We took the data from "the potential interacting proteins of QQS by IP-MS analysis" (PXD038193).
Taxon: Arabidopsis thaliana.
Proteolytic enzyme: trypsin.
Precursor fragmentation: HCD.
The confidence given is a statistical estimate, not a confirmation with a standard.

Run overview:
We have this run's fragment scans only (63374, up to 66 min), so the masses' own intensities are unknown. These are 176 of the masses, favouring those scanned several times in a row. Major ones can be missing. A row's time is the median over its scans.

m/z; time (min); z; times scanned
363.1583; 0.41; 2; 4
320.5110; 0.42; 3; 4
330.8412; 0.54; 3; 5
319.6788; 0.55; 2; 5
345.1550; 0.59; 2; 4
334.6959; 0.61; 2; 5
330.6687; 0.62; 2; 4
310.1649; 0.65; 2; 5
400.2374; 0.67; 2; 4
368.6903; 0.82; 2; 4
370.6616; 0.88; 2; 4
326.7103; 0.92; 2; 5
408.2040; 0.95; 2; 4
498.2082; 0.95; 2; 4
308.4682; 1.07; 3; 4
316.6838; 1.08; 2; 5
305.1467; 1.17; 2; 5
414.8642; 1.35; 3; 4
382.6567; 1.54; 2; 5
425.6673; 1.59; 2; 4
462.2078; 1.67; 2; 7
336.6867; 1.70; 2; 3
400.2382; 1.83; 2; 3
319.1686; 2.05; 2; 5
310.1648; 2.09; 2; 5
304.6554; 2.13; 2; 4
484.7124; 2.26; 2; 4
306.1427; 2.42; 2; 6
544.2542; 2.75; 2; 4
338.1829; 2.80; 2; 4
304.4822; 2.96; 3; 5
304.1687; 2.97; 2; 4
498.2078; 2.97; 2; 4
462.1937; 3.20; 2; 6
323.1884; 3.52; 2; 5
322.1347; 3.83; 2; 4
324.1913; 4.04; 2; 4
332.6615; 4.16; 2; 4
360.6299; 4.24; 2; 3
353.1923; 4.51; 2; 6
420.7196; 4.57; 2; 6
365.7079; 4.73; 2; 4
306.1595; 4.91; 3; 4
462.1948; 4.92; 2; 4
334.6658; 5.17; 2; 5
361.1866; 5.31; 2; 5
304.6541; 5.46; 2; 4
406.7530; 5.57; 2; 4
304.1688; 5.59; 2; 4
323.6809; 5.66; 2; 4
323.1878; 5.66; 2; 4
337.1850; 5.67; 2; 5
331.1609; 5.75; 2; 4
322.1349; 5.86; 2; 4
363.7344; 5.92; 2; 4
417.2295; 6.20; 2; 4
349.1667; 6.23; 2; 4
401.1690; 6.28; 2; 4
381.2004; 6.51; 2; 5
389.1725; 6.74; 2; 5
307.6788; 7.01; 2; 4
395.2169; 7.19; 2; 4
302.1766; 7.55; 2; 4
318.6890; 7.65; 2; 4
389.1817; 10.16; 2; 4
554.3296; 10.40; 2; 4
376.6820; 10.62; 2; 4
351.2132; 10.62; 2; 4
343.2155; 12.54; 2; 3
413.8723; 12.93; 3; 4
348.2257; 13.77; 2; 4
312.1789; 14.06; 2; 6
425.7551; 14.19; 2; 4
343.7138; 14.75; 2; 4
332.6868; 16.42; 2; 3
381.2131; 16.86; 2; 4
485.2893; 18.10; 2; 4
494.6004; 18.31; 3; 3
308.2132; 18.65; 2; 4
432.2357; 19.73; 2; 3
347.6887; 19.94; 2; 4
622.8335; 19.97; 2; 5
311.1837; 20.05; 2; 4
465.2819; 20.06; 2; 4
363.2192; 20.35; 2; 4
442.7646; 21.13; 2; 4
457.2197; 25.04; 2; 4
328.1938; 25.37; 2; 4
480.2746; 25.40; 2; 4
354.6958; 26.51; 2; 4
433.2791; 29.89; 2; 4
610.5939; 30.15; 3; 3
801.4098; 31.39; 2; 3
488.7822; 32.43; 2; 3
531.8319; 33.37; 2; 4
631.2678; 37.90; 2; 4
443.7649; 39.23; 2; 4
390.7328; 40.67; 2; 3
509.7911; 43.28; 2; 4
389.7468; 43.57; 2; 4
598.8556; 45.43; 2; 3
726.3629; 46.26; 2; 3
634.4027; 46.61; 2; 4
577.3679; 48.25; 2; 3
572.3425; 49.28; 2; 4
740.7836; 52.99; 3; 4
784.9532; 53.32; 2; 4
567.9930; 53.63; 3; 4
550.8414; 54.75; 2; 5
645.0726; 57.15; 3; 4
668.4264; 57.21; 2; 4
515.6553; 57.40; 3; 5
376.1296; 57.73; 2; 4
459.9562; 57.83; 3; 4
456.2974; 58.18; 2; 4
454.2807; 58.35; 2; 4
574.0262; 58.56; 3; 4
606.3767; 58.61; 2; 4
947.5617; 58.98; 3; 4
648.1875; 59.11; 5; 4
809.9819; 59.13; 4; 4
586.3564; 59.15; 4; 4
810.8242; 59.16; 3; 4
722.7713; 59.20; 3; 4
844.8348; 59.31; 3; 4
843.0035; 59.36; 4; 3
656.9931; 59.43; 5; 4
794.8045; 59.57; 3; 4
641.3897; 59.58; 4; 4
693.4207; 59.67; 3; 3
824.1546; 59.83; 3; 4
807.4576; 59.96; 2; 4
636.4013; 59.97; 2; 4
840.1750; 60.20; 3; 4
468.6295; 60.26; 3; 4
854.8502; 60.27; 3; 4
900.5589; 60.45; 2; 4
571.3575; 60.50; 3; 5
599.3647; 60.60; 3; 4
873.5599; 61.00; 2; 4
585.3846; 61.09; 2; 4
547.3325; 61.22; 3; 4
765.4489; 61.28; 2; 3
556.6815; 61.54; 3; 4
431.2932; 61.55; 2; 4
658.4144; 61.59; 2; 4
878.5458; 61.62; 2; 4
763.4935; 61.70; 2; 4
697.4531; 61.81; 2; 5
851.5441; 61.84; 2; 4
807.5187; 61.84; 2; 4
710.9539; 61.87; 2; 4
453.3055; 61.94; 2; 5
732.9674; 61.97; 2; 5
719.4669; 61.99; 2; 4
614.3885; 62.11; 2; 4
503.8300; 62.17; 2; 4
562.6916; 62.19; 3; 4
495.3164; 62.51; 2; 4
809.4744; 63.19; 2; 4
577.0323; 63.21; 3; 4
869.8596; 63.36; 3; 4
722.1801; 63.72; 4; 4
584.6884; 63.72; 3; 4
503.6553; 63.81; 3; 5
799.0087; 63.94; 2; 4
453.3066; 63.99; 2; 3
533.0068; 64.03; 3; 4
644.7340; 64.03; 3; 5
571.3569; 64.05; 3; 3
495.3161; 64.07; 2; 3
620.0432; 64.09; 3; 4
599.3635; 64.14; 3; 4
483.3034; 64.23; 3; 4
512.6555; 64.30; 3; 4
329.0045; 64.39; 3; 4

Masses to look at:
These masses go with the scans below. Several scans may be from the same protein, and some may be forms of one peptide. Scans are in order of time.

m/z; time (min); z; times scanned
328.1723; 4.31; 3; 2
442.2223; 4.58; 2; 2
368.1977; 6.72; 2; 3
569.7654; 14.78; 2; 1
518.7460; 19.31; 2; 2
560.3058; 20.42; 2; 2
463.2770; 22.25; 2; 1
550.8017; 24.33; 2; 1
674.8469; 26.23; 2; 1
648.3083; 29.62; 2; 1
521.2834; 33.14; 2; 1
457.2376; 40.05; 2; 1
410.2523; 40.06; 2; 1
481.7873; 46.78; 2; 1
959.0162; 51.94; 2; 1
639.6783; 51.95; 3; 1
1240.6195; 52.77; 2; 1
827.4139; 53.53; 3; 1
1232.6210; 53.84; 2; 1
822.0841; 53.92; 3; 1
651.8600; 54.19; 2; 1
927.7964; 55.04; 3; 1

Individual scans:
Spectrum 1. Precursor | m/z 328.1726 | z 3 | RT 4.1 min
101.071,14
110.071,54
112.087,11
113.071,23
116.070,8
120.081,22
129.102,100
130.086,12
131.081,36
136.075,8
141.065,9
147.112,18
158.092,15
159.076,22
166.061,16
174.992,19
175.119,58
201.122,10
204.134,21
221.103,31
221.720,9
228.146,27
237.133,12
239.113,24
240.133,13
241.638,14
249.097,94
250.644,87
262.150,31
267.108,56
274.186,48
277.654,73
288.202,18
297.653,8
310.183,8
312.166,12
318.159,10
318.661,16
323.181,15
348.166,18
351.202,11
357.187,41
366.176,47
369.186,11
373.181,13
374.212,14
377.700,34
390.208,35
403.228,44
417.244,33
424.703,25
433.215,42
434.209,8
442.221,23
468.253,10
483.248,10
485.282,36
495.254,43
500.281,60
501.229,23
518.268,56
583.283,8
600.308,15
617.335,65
Shortlist: {"VEHVQQSR": "99%"}
Protein: Large ribosomal subunit protein eL21x/eL21w (RPL21E, Q9FDZ9) (or a close relative)
Marked peaks: 101.071 [immonium Q] | 110.071 [immonium H] | 112.087 [immonium R-NH3] | 158.092 [y1-NH3] | 175.119 [y1] | 201.122 [a2] | 262.150 [y2] | 348.166 [b3-H2O] | 366.176 [b3] | 369.186 [y6-NH3++] | 373.181 [y3-NH3] | 377.700 [y6++] | 390.208 [y3] | 433.215 [y7-H2O++] | 442.221 [y7++] | 518.268 [y4] | 600.308 [y5-NH3] | 617.335 [y5]
Probably co-isolated: RAEKPEVR (3+), giving 228.146 [b2] | 274.186 [y2] | 357.187 [b3] | 403.228 [y3] | 485.282 [b4] | 500.281 [y4]

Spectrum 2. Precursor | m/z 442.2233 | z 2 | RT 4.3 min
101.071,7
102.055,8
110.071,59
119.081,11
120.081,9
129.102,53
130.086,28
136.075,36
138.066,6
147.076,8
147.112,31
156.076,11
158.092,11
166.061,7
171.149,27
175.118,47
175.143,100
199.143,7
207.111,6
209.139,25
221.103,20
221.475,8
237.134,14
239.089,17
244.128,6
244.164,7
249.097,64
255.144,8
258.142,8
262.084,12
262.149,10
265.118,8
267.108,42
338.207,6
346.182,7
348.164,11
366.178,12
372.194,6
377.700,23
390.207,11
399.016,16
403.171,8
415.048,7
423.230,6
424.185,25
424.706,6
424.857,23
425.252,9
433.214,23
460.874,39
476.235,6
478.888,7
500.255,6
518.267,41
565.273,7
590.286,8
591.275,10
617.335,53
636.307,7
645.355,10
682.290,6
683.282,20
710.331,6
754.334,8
Against scan 1, the neutral mass is about 99.06 Da lighter. The peaks in common include that scan's y1, y2, y3, y4, y5 and y6++. Shifted by that mass: that scan's b3 to 267.108 (b2 here).
Shortlist: {"EHVQQSR": "99%"}
Protein: Large ribosomal subunit protein eL21x/eL21w (RPL21E, Q9FDZ9) (or a close relative)
Marked peaks: 101.071 [immonium Q] | 102.055 [a1] | 110.071 [immonium H] | 158.092 [y1-NH3] | 175.118 [y1] | 249.097 [b2-H2O] | 262.149 [y2] | 267.108 [b2] | 348.164 [b3-H2O] | 366.178 [b3] | 372.194 [y3-H2O] | 377.700 [y6++] | 390.207 [y3] | 433.214 [prec-H2O++] | 500.255 [y4-H2O] | 518.267 [y4] | 617.335 [y5]

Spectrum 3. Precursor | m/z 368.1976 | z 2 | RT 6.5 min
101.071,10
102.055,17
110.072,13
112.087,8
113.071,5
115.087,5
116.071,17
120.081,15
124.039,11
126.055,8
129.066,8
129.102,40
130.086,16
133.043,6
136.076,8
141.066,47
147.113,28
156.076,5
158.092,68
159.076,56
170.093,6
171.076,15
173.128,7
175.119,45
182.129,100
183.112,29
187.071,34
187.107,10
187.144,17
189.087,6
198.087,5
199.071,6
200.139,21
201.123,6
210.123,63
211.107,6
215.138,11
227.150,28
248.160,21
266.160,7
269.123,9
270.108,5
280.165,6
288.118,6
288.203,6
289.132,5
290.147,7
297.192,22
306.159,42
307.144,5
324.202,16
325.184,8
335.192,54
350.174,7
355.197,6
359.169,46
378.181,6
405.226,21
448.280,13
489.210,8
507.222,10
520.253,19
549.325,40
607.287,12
Shortlist: {"GETISTK": "98%"}
Protein: Large ribosomal subunit protein eL21x/eL21w (RPL21E, Q9FDZ9) (or a close relative)
Marked peaks: 102.055 [immonium E] | 129.102 [y1-H2O] | 130.086 [y1-NH3] | 147.113 [y1] | 159.076 [a2] | 187.071 [b2] | 248.160 [y2] | 266.160 [y5-H2O++] | 270.108 [b3-H2O] | 288.118 [b3] | 335.192 [y3] | 448.280 [y4] | 549.325 [y5]

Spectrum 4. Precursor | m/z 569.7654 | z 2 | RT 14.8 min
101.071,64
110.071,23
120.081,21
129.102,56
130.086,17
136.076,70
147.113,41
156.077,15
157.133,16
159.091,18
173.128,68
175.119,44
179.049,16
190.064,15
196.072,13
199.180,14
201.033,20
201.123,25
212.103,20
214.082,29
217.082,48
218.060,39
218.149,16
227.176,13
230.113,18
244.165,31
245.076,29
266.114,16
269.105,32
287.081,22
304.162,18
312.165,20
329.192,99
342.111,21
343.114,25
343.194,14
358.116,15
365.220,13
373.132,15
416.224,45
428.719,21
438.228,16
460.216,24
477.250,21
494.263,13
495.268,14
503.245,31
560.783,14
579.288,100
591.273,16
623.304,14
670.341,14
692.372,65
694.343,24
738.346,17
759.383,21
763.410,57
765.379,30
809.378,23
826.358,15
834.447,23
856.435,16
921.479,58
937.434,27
Shortlist: {"GC[Carbamidomethyl]SAAIYSPGR": "90%"}
Protein: Sucrose-phosphate synthase 4 (SPS4, F4JLK2)
Marked peaks: 136.076 [immonium Y] | 175.119 [y1] | 190.064 [a2] | 212.103 [internal SAA-H2O] | 218.060 [b2] | 230.113 [internal SAA] | 287.081 [b3-H2O] | 312.165 [y3-NH3] | 329.192 [y3] | 358.116 [b4-H2O] | 416.224 [y4] | 579.288 [y5] | 692.372 [y6] | 763.410 [y7] | 834.447 [y8] | 921.479 [y9]

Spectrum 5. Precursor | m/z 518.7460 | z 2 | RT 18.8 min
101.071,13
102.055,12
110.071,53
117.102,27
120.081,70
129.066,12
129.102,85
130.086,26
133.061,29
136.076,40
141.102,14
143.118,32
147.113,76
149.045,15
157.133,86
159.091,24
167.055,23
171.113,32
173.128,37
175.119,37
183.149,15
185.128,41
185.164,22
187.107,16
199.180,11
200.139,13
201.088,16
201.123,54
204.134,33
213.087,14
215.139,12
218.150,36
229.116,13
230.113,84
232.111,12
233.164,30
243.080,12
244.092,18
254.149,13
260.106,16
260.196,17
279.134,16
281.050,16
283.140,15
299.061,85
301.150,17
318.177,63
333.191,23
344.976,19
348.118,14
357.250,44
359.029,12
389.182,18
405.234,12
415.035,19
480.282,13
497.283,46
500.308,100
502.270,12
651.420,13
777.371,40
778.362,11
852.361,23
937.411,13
Shortlist: {"VC[Carbamidomethyl]SSMDPLK": "90%"}
Protein: Root phototropism protein 2 (RPT2, Q682S0)
Marked peaks: 129.102 [y1-H2O] | 130.086 [y1-NH3] | 147.113 [y1] | 232.111 [a2] | 260.106 [b2] | 260.196 [y2] | 357.250 [y3] | 937.411 [y8]

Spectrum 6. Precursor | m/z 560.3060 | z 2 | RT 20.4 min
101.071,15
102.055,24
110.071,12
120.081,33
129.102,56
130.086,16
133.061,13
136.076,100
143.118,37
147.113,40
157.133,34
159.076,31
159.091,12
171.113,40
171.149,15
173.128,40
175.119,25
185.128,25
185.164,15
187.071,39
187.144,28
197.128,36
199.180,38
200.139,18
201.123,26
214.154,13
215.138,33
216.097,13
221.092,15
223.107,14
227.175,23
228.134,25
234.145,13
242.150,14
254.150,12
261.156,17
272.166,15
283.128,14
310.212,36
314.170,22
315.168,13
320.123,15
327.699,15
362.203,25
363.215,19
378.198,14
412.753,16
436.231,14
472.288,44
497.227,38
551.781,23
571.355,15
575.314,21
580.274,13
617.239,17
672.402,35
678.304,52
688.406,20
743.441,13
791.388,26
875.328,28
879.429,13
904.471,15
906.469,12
Shortlist: {"LTLIGSDGSQK isolated at M+1": "99%"}
Protein: Uncharacterized protein (C24_LOCUS7997, A0A5S9WZ03)
Marked peaks: 101.071 [immonium Q] | 129.102 [y1-H2O] | 130.086 [y1-NH3] | 147.113 [y1] | 187.144 [a2] | 197.128 [b2-H2O] | 215.138 [b2] | 310.212 [b3-H2O] | 362.203 [y3] | 678.304 [y7] | 791.388 [y8] | 904.471 [y9]

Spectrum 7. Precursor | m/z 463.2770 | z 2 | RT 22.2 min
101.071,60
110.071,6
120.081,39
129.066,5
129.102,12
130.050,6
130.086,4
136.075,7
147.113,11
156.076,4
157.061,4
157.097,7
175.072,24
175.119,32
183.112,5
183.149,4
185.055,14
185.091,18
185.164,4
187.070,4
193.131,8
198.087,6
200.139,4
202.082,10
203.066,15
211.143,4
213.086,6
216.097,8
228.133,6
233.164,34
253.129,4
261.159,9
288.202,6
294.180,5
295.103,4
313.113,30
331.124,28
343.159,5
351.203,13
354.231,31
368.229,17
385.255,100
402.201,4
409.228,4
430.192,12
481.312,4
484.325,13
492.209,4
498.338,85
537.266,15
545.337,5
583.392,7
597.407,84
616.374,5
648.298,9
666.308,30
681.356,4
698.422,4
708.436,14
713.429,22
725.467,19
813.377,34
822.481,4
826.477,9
Shortlist: {"VGADVPIVR": "90%"}
Protein: Uncharacterized protein (C24_LOCUS7997, A0A5S9WZ03)
Marked peaks: 129.102 [a2] | 157.097 [b2] | 175.119 [y1] | 200.139 [a3] | 228.133 [b3] | 343.159 [b4] | 484.325 [y4] | 583.392 [y5] | 698.422 [y6] | 826.477 [y8]
Probably co-isolated: DSQVIPIR (2+), giving 203.066 [b2] | 288.202 [y2] | 331.124 [b3] | 385.255 [y3] | 430.192 [b4] | 498.338 [y4] | 597.407 [y5] | 725.467 [y6]

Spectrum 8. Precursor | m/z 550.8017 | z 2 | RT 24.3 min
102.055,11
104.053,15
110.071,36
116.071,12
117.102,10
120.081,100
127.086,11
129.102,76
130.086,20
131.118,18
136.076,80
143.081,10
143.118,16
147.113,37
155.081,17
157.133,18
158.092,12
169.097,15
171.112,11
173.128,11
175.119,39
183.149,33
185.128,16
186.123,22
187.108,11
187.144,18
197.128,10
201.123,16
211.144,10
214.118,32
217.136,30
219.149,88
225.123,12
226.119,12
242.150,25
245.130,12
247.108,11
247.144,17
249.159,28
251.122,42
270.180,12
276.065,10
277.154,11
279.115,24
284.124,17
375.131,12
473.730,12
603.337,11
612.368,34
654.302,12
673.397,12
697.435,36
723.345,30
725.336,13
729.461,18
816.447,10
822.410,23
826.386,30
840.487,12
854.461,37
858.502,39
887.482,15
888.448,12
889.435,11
Shortlist: {"VNANVEDVIK": "90%"}
Protein: Uncharacterized protein (C24_LOCUS7997, A0A5S9WZ03)
Marked peaks: 102.055 [immonium E] | 129.102 [y1-H2O] | 130.086 [y1-NH3] | 147.113 [y1] | 186.123 [a2] | 214.118 [b2] | 603.337 [y5] | 816.447 [y7] | 887.482 [y8]

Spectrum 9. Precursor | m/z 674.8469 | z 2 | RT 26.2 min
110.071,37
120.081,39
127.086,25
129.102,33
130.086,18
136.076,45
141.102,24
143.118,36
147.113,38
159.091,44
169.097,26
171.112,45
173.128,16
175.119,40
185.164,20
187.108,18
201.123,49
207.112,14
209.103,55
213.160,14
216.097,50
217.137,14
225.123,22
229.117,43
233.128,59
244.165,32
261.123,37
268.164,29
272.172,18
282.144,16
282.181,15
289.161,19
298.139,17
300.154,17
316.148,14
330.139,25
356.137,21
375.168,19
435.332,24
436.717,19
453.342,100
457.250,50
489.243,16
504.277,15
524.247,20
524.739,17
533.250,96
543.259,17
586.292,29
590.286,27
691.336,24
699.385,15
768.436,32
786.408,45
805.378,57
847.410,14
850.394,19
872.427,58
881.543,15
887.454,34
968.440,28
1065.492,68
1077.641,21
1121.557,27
Shortlist: {"LGLPYNTTAENR": "99%"}
Protein: Uncharacterized protein (C24_LOCUS7997, A0A5S9WZ03)
Marked peaks: 136.076 [immonium Y] | 143.118 [a2] | 171.112 [b2] | 175.119 [y1] | 268.164 [internal GLP] | 289.161 [y2] | 375.168 [internal PYN] | 489.243 [y4] | 524.247 [y9-H2O++] | 524.739 [y9-NH3++] | 533.250 [y9++] | 590.286 [y5] | 691.336 [y6] | 805.378 [y7] | 968.440 [y8] | 1065.492 [y9]

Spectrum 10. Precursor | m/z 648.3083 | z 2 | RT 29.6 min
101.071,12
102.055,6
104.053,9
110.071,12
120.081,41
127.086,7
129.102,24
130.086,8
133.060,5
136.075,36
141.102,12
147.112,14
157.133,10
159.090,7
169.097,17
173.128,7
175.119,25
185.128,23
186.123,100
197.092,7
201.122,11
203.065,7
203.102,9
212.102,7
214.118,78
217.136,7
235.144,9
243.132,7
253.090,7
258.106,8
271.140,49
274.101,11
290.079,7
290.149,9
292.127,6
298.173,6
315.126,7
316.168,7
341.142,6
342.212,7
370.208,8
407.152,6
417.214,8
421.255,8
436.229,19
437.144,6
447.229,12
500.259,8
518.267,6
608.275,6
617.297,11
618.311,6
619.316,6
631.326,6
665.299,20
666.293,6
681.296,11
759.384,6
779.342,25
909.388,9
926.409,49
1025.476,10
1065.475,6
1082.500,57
Shortlist: {"NVGVFNGGDFNR": "99%"}
Protein: Root phototropism protein 2 (RPT2, Q682S0)
Marked peaks: 120.081 [immonium F] | 175.119 [y1] | 186.123 [a2] | 197.092 [b2-NH3] | 214.118 [b2] | 271.140 [b3] | 342.212 [a4] | 370.208 [b4] | 436.229 [y3] | 608.275 [y5] | 665.299 [y6] | 779.342 [y7] | 909.388 [y8-NH3] | 926.409 [y8] | 1025.476 [y9] | 1065.475 [y10-NH3] | 1082.500 [y10]

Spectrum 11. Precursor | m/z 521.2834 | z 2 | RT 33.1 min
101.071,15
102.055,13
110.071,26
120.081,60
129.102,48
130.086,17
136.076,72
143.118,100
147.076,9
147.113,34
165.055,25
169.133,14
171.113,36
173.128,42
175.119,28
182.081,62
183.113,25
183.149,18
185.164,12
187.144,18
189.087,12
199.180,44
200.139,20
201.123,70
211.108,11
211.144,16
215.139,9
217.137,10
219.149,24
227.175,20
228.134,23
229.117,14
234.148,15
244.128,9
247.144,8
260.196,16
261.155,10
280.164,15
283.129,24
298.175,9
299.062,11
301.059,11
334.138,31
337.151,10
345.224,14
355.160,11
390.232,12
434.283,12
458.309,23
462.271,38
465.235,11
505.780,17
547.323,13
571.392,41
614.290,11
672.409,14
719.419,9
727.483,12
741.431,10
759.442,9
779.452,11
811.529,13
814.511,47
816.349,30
Shortlist: {"KGYIPLSTY": "99%"}
Protein: Large ribosomal subunit protein eL21x/eL21w (RPL21E, Q9FDZ9) (or a close relative)
Marked peaks: 136.076 [immonium Y] | 182.081 [y1] | 280.164 [b5++] | 283.129 [y2] | 462.271 [b4] | 465.235 [y4-H2O] | 672.409 [b6] | 741.431 [b7-H2O] | 759.442 [b7]

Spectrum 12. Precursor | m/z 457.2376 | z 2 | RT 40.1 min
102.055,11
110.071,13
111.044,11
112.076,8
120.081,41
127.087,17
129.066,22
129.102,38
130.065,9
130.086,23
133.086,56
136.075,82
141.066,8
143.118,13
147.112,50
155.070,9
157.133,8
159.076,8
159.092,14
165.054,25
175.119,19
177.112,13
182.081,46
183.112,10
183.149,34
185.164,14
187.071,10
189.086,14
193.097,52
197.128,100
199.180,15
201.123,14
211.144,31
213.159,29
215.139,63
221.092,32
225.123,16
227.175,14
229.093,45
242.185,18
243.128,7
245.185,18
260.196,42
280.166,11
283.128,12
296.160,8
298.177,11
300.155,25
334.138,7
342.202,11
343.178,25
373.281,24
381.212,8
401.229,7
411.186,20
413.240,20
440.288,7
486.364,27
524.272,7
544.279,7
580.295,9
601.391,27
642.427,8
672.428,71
Shortlist: {"GYIPLSTY": "60%"}
Protein: Large ribosomal subunit protein eL21x/eL21w (RPL21E, Q9FDZ9) (or a close relative), if the peptide is right
Marked peaks: 136.075 [immonium Y] | 182.081 [y1] | 193.097 [a2] | 221.092 [b2] | 283.128 [y2] | 580.295 [y5]

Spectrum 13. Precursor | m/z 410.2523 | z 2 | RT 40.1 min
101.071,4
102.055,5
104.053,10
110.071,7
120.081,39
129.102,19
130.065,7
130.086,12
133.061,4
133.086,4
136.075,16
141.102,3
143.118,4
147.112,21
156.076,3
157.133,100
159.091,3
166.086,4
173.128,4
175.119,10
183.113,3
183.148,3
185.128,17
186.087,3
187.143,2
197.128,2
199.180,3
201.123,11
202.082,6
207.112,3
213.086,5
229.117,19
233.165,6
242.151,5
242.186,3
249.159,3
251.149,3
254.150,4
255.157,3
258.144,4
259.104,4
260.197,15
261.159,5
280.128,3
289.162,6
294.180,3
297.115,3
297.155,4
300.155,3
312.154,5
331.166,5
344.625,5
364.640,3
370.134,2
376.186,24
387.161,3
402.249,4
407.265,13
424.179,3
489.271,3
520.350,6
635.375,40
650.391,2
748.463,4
Shortlist: {"AIDIFLK": "98%"}
Protein: Root phototropism protein 2 (RPT2, Q682S0) (or a close relative)
Marked peaks: 120.081 [immonium F] | 129.102 [y1-H2O] | 130.086 [y1-NH3] | 147.112 [y1] | 157.133 [a2] | 185.128 [b2] | 201.123 [internal ID-CO] | 229.117 [internal ID] | 233.165 [internal IF-CO] | 242.186 [y2-H2O] | 260.197 [y2] | 261.159 [internal IF] | 300.155 [b3] | 376.186 [internal DIF] | 407.265 [y3] | 489.271 [internal IDIF] | 520.350 [y4] | 635.375 [y5] | 748.463 [y6]

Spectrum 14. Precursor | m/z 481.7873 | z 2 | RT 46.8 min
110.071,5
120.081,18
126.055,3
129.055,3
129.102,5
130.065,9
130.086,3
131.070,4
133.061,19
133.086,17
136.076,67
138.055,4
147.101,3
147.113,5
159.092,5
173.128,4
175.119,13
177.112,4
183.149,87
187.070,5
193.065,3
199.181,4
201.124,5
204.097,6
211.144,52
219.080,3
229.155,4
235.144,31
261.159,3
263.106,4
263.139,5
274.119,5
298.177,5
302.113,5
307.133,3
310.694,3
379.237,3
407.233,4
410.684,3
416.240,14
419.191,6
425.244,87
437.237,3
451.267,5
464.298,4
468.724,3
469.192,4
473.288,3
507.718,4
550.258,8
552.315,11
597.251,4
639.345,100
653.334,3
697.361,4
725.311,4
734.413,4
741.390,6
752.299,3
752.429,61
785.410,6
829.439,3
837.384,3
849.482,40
Shortlist: {"IPLSTYLR": "99%"}
Protein: Large ribosomal subunit protein eL21x/eL21w (RPL21E, Q9FDZ9) (or a close relative)
Marked peaks: 136.076 [immonium Y] | 173.128 [internal LS-CO] | 175.119 [y1] | 183.149 [a2] | 201.124 [internal LS] | 211.144 [b2] | 298.177 [internal PLS] | 416.240 [y7-H2O++] | 425.244 [y7++] | 451.267 [y3] | 552.315 [y4] | 639.345 [y5] | 734.413 [y6-H2O] | 752.429 [y6] | 849.482 [y7]

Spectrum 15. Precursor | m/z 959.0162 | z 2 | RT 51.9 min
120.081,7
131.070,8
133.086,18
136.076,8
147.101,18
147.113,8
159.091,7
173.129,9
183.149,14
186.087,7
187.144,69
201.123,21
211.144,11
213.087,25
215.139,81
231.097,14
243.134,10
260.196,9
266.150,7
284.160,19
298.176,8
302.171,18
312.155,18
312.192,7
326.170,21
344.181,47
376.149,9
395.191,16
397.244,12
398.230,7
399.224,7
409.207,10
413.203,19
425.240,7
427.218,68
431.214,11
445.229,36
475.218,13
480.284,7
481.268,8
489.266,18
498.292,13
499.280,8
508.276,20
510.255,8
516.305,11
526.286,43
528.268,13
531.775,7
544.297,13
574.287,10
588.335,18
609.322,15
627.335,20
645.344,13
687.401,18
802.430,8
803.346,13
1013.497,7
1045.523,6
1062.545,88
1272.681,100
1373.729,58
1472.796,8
Shortlist: {"TLETVTPIPYDVVNDLK": "99%"}
Protein: Large ribosomal subunit protein eL21x/eL21w (RPL21E, Q9FDZ9) (or a close relative)
Marked peaks: 136.076 [immonium Y] | 147.113 [y1] | 173.129 [internal TV-CO] | 183.149 [internal PI-CO] | 187.144 [a2] | 201.123 [internal TV] | 211.144 [internal PI] | 213.087 [internal ET-H2O] | 215.139 [b2] | 231.097 [internal ET] | 243.134 [internal LE] | 260.196 [y2] | 284.160 [internal TVT-H2O] | 298.176 [internal VTP] | 302.171 [internal TVT] | 312.192 [internal TPI] | 326.170 [b3-H2O] | 344.181 [b3] | 376.149 [internal PYD] | 399.224 [internal TVTP] | 427.218 [b4-H2O] | 431.214 [internal ETVT] | 445.229 [b4] | 475.218 [internal PYDV] | 489.266 [y4] | 516.305 [a5] | 526.286 [b5-H2O] | 531.775 [y9++] | 544.297 [b5] | 574.287 [internal PYDVV] | 588.335 [y5] | 627.335 [b6-H2O] | 645.344 [b6] | 687.401 [y6] | 802.430 [y7] | 1045.523 [y9-NH3] | 1062.545 [y9] | 1272.681 [y11] | 1373.729 [y12] | 1472.796 [y13]

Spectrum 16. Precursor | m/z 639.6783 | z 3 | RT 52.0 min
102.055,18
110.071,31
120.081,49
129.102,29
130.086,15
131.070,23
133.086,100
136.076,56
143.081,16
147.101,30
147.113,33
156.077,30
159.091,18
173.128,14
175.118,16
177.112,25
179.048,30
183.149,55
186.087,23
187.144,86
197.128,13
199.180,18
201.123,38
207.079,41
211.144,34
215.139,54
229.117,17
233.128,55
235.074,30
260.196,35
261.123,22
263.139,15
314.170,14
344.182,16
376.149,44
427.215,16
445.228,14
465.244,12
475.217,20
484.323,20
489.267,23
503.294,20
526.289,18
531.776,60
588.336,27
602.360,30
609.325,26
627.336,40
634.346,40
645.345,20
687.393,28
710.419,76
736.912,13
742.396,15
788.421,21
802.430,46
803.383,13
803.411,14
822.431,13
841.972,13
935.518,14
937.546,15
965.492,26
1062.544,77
Same neutral mass as scan 15, at another charge and at about the same time. Shared peaks include scan 15's b6, y1, y2, y4, y5, y7, y9 and y9++.
Shortlist: {"TLETVTPIPYDVVNDLK": "99%"}
Protein: Large ribosomal subunit protein eL21x/eL21w (RPL21E, Q9FDZ9) (or a close relative)
Marked peaks: 102.055 [immonium E] | 129.102 [y1-H2O] | 130.086 [y1-NH3] | 136.076 [immonium Y] | 147.113 [y1] | 187.144 [a2] | 197.128 [b2-H2O] | 215.139 [b2] | 260.196 [y2] | 314.170 [internal DVV] | 344.182 [b3] | 376.149 [internal PYD] | 427.215 [b4-H2O] | 445.228 [b4] | 475.217 [internal PYDV] | 489.267 [y4] | 526.289 [b5-H2O] | 531.776 [y9++] | 588.336 [y5] | 627.336 [b6-H2O] | 645.345 [b6] | 742.396 [b7] | 802.430 [y7] | 965.492 [y8] | 1062.544 [y9]

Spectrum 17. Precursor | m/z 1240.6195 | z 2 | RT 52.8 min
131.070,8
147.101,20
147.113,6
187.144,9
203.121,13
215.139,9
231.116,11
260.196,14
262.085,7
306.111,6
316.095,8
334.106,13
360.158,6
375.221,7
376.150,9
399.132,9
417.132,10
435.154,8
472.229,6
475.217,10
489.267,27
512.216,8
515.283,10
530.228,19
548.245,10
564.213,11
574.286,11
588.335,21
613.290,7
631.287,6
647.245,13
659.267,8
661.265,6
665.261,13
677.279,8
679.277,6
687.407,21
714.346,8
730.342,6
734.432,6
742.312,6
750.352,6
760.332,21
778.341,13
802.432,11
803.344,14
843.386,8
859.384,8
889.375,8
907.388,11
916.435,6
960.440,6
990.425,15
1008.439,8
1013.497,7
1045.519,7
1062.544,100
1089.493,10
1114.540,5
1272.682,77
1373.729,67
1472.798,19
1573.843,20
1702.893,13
Relative to scan 15, this peptide measures about 563.21 Da heavier. Recurring here: that scan's y4, y5, y6, y7, y9, y11, y12 and y13. Shifted by that mass: scan 15's b2 to 778.341 (b7 here), b3 to 907.388 (b8 here), b4 to 1008.439 (b9 here).
Shortlist: {"MVEGM[Oxidation]TLETVTPIPYDVVNDLK": "95%"}
Protein: Large ribosomal subunit protein eL21x/eL21w (RPL21E, Q9FDZ9) (or a close relative)
Marked peaks: 147.113 [y1] | 187.144 [internal TL-CO] | 203.121 [a2] | 215.139 [internal TL] | 231.116 [b2] | 260.196 [y2] | 306.111 [internal GM[Oxidation]T] | 316.095 [internal EGM[Oxidation]-H2O] | 334.106 [internal EGM[Oxidation]] | 360.158 [b3] | 375.221 [y3] | 376.150 [internal PYD] | 435.154 [internal EGM[Oxidation]T] | 475.217 [internal PYDV] | 489.267 [y4] | 564.213 [b5] | 574.286 [internal PYDVV] | 588.335 [y5] | 665.261 [b6] | 687.407 [y6] | 714.346 [b7-CH4SO] | 750.352 [a7] | 760.332 [b7-H2O] | 778.341 [b7] | 802.432 [y7] | 843.386 [b8-CH4SO] | 889.375 [b8-H2O] | 907.388 [b8] | 990.425 [b9-H2O] | 1008.439 [b9] | 1045.519 [y9-NH3] | 1062.544 [y9] | 1089.493 [b10-H2O] | 1272.682 [y11] | 1373.729 [y12] | 1472.798 [y13] | 1573.843 [y14] | 1702.893 [y15]

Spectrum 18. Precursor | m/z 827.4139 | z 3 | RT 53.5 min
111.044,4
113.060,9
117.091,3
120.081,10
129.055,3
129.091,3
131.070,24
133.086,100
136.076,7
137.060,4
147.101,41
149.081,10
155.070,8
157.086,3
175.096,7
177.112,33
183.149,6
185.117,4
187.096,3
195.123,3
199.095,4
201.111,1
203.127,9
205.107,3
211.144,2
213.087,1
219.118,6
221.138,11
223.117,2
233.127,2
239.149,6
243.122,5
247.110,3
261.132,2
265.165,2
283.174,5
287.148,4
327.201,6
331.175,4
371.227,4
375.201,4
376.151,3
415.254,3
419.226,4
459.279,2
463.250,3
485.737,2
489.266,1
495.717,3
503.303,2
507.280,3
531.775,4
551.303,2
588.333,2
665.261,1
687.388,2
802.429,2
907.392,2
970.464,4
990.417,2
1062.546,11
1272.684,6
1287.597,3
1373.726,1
The same neutral mass as scan 17, in a different charge state. A modification may sit on another residue here, which would move the fragments between the two sites. Recurring here: that scan's b6, b8, y4, y5, y7, y9, y11 and y12.
Shortlist: {"M[Oxidation]VEGMTLETVTPIPYDVVNDLK": "90%"}
Protein: Large ribosomal subunit protein eL21x/eL21w (RPL21E, Q9FDZ9) (or a close relative)
Marked peaks: 136.076 [immonium Y] | 219.118 [a2] | 247.110 [b2] | 376.151 [b3] | 489.266 [y4] | 531.775 [y9++] | 588.333 [y5] | 665.261 [b6] | 802.429 [y7] | 907.392 [b8] | 990.417 [b9-H2O] | 1062.546 [y9] | 1272.684 [y11] | 1287.597 [b12-H2O] | 1373.726 [y12]

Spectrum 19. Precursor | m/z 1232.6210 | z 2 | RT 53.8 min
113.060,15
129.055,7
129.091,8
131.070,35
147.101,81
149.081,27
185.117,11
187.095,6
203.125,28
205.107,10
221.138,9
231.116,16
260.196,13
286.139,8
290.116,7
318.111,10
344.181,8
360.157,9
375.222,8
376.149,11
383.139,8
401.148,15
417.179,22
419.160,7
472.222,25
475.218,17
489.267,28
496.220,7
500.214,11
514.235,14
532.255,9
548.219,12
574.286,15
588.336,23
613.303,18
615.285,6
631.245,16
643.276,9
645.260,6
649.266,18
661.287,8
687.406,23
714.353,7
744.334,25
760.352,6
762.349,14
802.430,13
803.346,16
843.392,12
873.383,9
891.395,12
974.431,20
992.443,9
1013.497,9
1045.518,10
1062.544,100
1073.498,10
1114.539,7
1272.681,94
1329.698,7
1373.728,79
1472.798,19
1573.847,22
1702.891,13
Against scan 18, this peptide measures about 15.99 Da lighter. Recurring here: scan 18's y4, y5, y7, y9, y11 and y12. Moved by the same mass: scan 18's b2 to 231.116, b3 to 360.157, b6 to 649.266, b8 to 891.395.
Shortlist: {"MVEGMTLETVTPIPYDVVNDLK": "99%"}
Protein: Large ribosomal subunit protein eL21x/eL21w (RPL21E, Q9FDZ9) (or a close relative)
Marked peaks: 231.116 [b2] | 260.196 [y2] | 286.139 [internal VEG] | 290.116 [internal GMT] | 318.111 [internal EGM] | 344.181 [internal TLE] | 360.157 [b3] | 375.222 [y3] | 376.149 [internal PYD] | 417.179 [b4] | 419.160 [internal EGMT] | 475.218 [internal MTLE] | 489.267 [y4] | 548.219 [b5] | 574.286 [internal PYDVV] | 588.336 [y5] | 649.266 [b6] | 687.406 [y6] | 744.334 [b7-H2O] | 762.349 [b7] | 802.430 [y7] | 873.383 [b8-H2O] | 891.395 [b8] | 974.431 [b9-H2O] | 992.443 [b9] | 1045.518 [y9-NH3] | 1062.544 [y9] | 1073.498 [b10-H2O] | 1272.681 [y11] | 1373.728 [y12] | 1472.798 [y13] | 1573.847 [y14] | 1702.891 [y15]

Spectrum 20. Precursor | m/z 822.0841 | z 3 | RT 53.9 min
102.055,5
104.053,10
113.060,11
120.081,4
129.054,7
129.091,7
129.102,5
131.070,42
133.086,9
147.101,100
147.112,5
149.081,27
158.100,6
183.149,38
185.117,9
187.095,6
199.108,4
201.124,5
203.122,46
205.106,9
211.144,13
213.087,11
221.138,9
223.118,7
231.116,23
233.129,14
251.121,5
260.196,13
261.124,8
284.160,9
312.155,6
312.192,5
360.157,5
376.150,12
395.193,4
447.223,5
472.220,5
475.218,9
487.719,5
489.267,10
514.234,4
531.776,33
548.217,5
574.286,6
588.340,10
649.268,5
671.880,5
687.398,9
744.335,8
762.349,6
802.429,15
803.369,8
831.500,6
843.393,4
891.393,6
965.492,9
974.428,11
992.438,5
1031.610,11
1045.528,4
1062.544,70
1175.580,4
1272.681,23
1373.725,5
Same neutral mass as scan 19, at another charge and at about the same time. Shared peaks include that scan's y2, y4, y5, y6, y7, y9, y11 and y12.
Shortlist: {"MVEGMTLETVTPIPYDVVNDLK": "99%"}
Protein: Large ribosomal subunit protein eL21x/eL21w (RPL21E, Q9FDZ9) (or a close relative)
Marked peaks: 102.055 [immonium E] | 104.053 [immonium M] | 129.102 [y1-H2O] | 147.112 [y1] | 183.149 [internal PI-CO] | 199.108 [internal TP] | 201.124 [internal TV] | 203.122 [a2] | 211.144 [internal PI] | 231.116 [b2] | 233.129 [internal PY-CO] | 260.196 [y2] | 261.124 [internal PY] | 312.192 [internal TPI] | 360.157 [b3] | 376.150 [internal PYD] | 475.218 [internal MTLE] | 489.267 [y4] | 531.776 [y9++] | 548.217 [b5] | 574.286 [internal PYDVV] | 588.340 [y5] | 649.268 [b6] | 687.398 [y6] | 744.335 [b7-H2O] | 762.349 [b7] | 802.429 [y7] | 891.393 [b8] | 965.492 [y8] | 974.428 [b9-H2O] | 992.438 [b9] | 1045.528 [y9-NH3] | 1062.544 [y9] | 1272.681 [y11] | 1373.725 [y12]

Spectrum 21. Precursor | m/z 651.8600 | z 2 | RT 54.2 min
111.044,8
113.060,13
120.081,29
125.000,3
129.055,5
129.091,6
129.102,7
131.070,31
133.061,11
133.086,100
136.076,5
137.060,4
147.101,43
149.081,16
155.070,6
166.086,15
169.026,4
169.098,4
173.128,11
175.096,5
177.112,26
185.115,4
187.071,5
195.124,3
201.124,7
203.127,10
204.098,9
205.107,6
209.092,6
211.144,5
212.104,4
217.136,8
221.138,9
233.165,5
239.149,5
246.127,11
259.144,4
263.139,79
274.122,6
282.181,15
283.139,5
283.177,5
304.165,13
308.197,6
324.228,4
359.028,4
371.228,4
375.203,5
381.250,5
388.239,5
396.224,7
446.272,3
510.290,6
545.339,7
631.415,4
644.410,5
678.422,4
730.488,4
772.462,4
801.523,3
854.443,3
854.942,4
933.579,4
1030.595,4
Shortlist: none found

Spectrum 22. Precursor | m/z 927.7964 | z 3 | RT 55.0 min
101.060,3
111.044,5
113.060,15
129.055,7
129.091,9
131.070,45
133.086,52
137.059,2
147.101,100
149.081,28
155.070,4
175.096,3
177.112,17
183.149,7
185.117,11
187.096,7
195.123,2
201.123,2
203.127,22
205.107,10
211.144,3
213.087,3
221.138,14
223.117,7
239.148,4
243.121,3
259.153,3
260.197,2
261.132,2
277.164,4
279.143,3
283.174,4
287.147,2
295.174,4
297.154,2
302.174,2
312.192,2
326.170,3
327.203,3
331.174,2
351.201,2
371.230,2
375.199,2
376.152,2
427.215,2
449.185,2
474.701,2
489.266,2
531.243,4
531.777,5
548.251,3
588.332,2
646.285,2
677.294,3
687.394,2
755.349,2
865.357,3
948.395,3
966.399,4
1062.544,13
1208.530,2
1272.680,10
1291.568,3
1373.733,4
Relative to scan 17, this peptide measures about 301.14 Da heavier. Shared peaks include scan 17's y2, y4, y5, y9, y11 and y12. Shifted by that mass: that scan's b5 to 865.357 (b8 here), b6 to 966.399 (b9 here), b8 to 1208.530 (b11 here).
Shortlist: {"PGFM[Oxidation]VEGMTLETVTPIPYDVVNDLK": "90%"}
Protein: Large ribosomal subunit protein eL21x/eL21w (RPL21E, Q9FDZ9) (or a close relative)
Marked peaks: 260.197 [y2] | 449.185 [b4] | 489.266 [y4] | 531.777 [y9++] | 548.251 [b5] | 588.332 [y5] | 677.294 [b6] | 865.357 [b8] | 948.395 [b9-H2O] | 966.399 [b9] | 1062.544 [y9] | 1208.530 [b11] | 1272.680 [y11] | 1291.568 [b12-H2O] | 1373.733 [y12]

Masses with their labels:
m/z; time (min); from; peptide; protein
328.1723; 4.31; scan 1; VEHVQQSR; RPL21E (or a close relative)
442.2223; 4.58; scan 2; EHVQQSR; RPL21E (or a close relative)
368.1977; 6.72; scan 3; GETISTK; RPL21E (or a close relative)
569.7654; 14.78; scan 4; GC[Carbamidomethyl]SAAIYSPGR; SPS4
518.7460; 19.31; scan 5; VC[Carbamidomethyl]SSMDPLK; RPT2
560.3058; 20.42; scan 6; LTLIGSDGSQK isolated at M+1; Uncharacterized protein (A0A5S9WZ03)
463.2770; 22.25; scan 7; VGADVPIVR; Uncharacterized protein (A0A5S9WZ03)
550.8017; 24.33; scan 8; VNANVEDVIK; Uncharacterized protein (A0A5S9WZ03)
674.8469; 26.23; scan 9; LGLPYNTTAENR; Uncharacterized protein (A0A5S9WZ03)
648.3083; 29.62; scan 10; NVGVFNGGDFNR; RPT2
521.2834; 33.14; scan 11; KGYIPLSTY; RPL21E (or a close relative)
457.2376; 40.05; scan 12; GYIPLSTY (uncertain); RPL21E (or a close relative), if the peptide is right
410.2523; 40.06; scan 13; AIDIFLK; RPT2 (or a close relative)
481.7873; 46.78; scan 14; IPLSTYLR; RPL21E (or a close relative)
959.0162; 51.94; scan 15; TLETVTPIPYDVVNDLK; RPL21E (or a close relative)
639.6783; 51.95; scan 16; TLETVTPIPYDVVNDLK; RPL21E (or a close relative)
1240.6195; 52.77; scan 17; MVEGM[Oxidation]TLETVTPIPYDVVNDLK; RPL21E (or a close relative)
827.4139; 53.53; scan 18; M[Oxidation]VEGMTLETVTPIPYDVVNDLK; RPL21E (or a close relative)
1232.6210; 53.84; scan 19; MVEGMTLETVTPIPYDVVNDLK; RPL21E (or a close relative)
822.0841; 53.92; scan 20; MVEGMTLETVTPIPYDVVNDLK; RPL21E (or a close relative)
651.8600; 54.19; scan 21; no label; -
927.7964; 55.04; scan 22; PGFM[Oxidation]VEGMTLETVTPIPYDVVNDLK; RPL21E (or a close relative)

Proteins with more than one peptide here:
- Scans 1, 2, 3, 11, 14, 15, 16, 17, 18, 19, 20 and 22: 8 peptides of Large ribosomal subunit protein eL21x/eL21w (RPL21E, Q9FDZ9). These scans cover residues 22-32, 93-100, 123-129 and 137-161 of its 164 residues. Each could also come from a close relative. Scan 12 may belong here too.
- Scans 5, 10 and 13: 3 peptides of Root phototropism protein 2 (RPT2, Q682S0). These scans cover residues 348-359, 412-418 and 431-439 of its 593 residues. 1 of the peptides could also come from a close relative.
- Scans 6, 7, 8 and 9: 4 peptides of Uncharacterized protein (C24_LOCUS7997, A0A5S9WZ03). These scans cover residues 1964-1975, 3485-3493, 3502-3512 and 3797-3806 of its 3858 residues.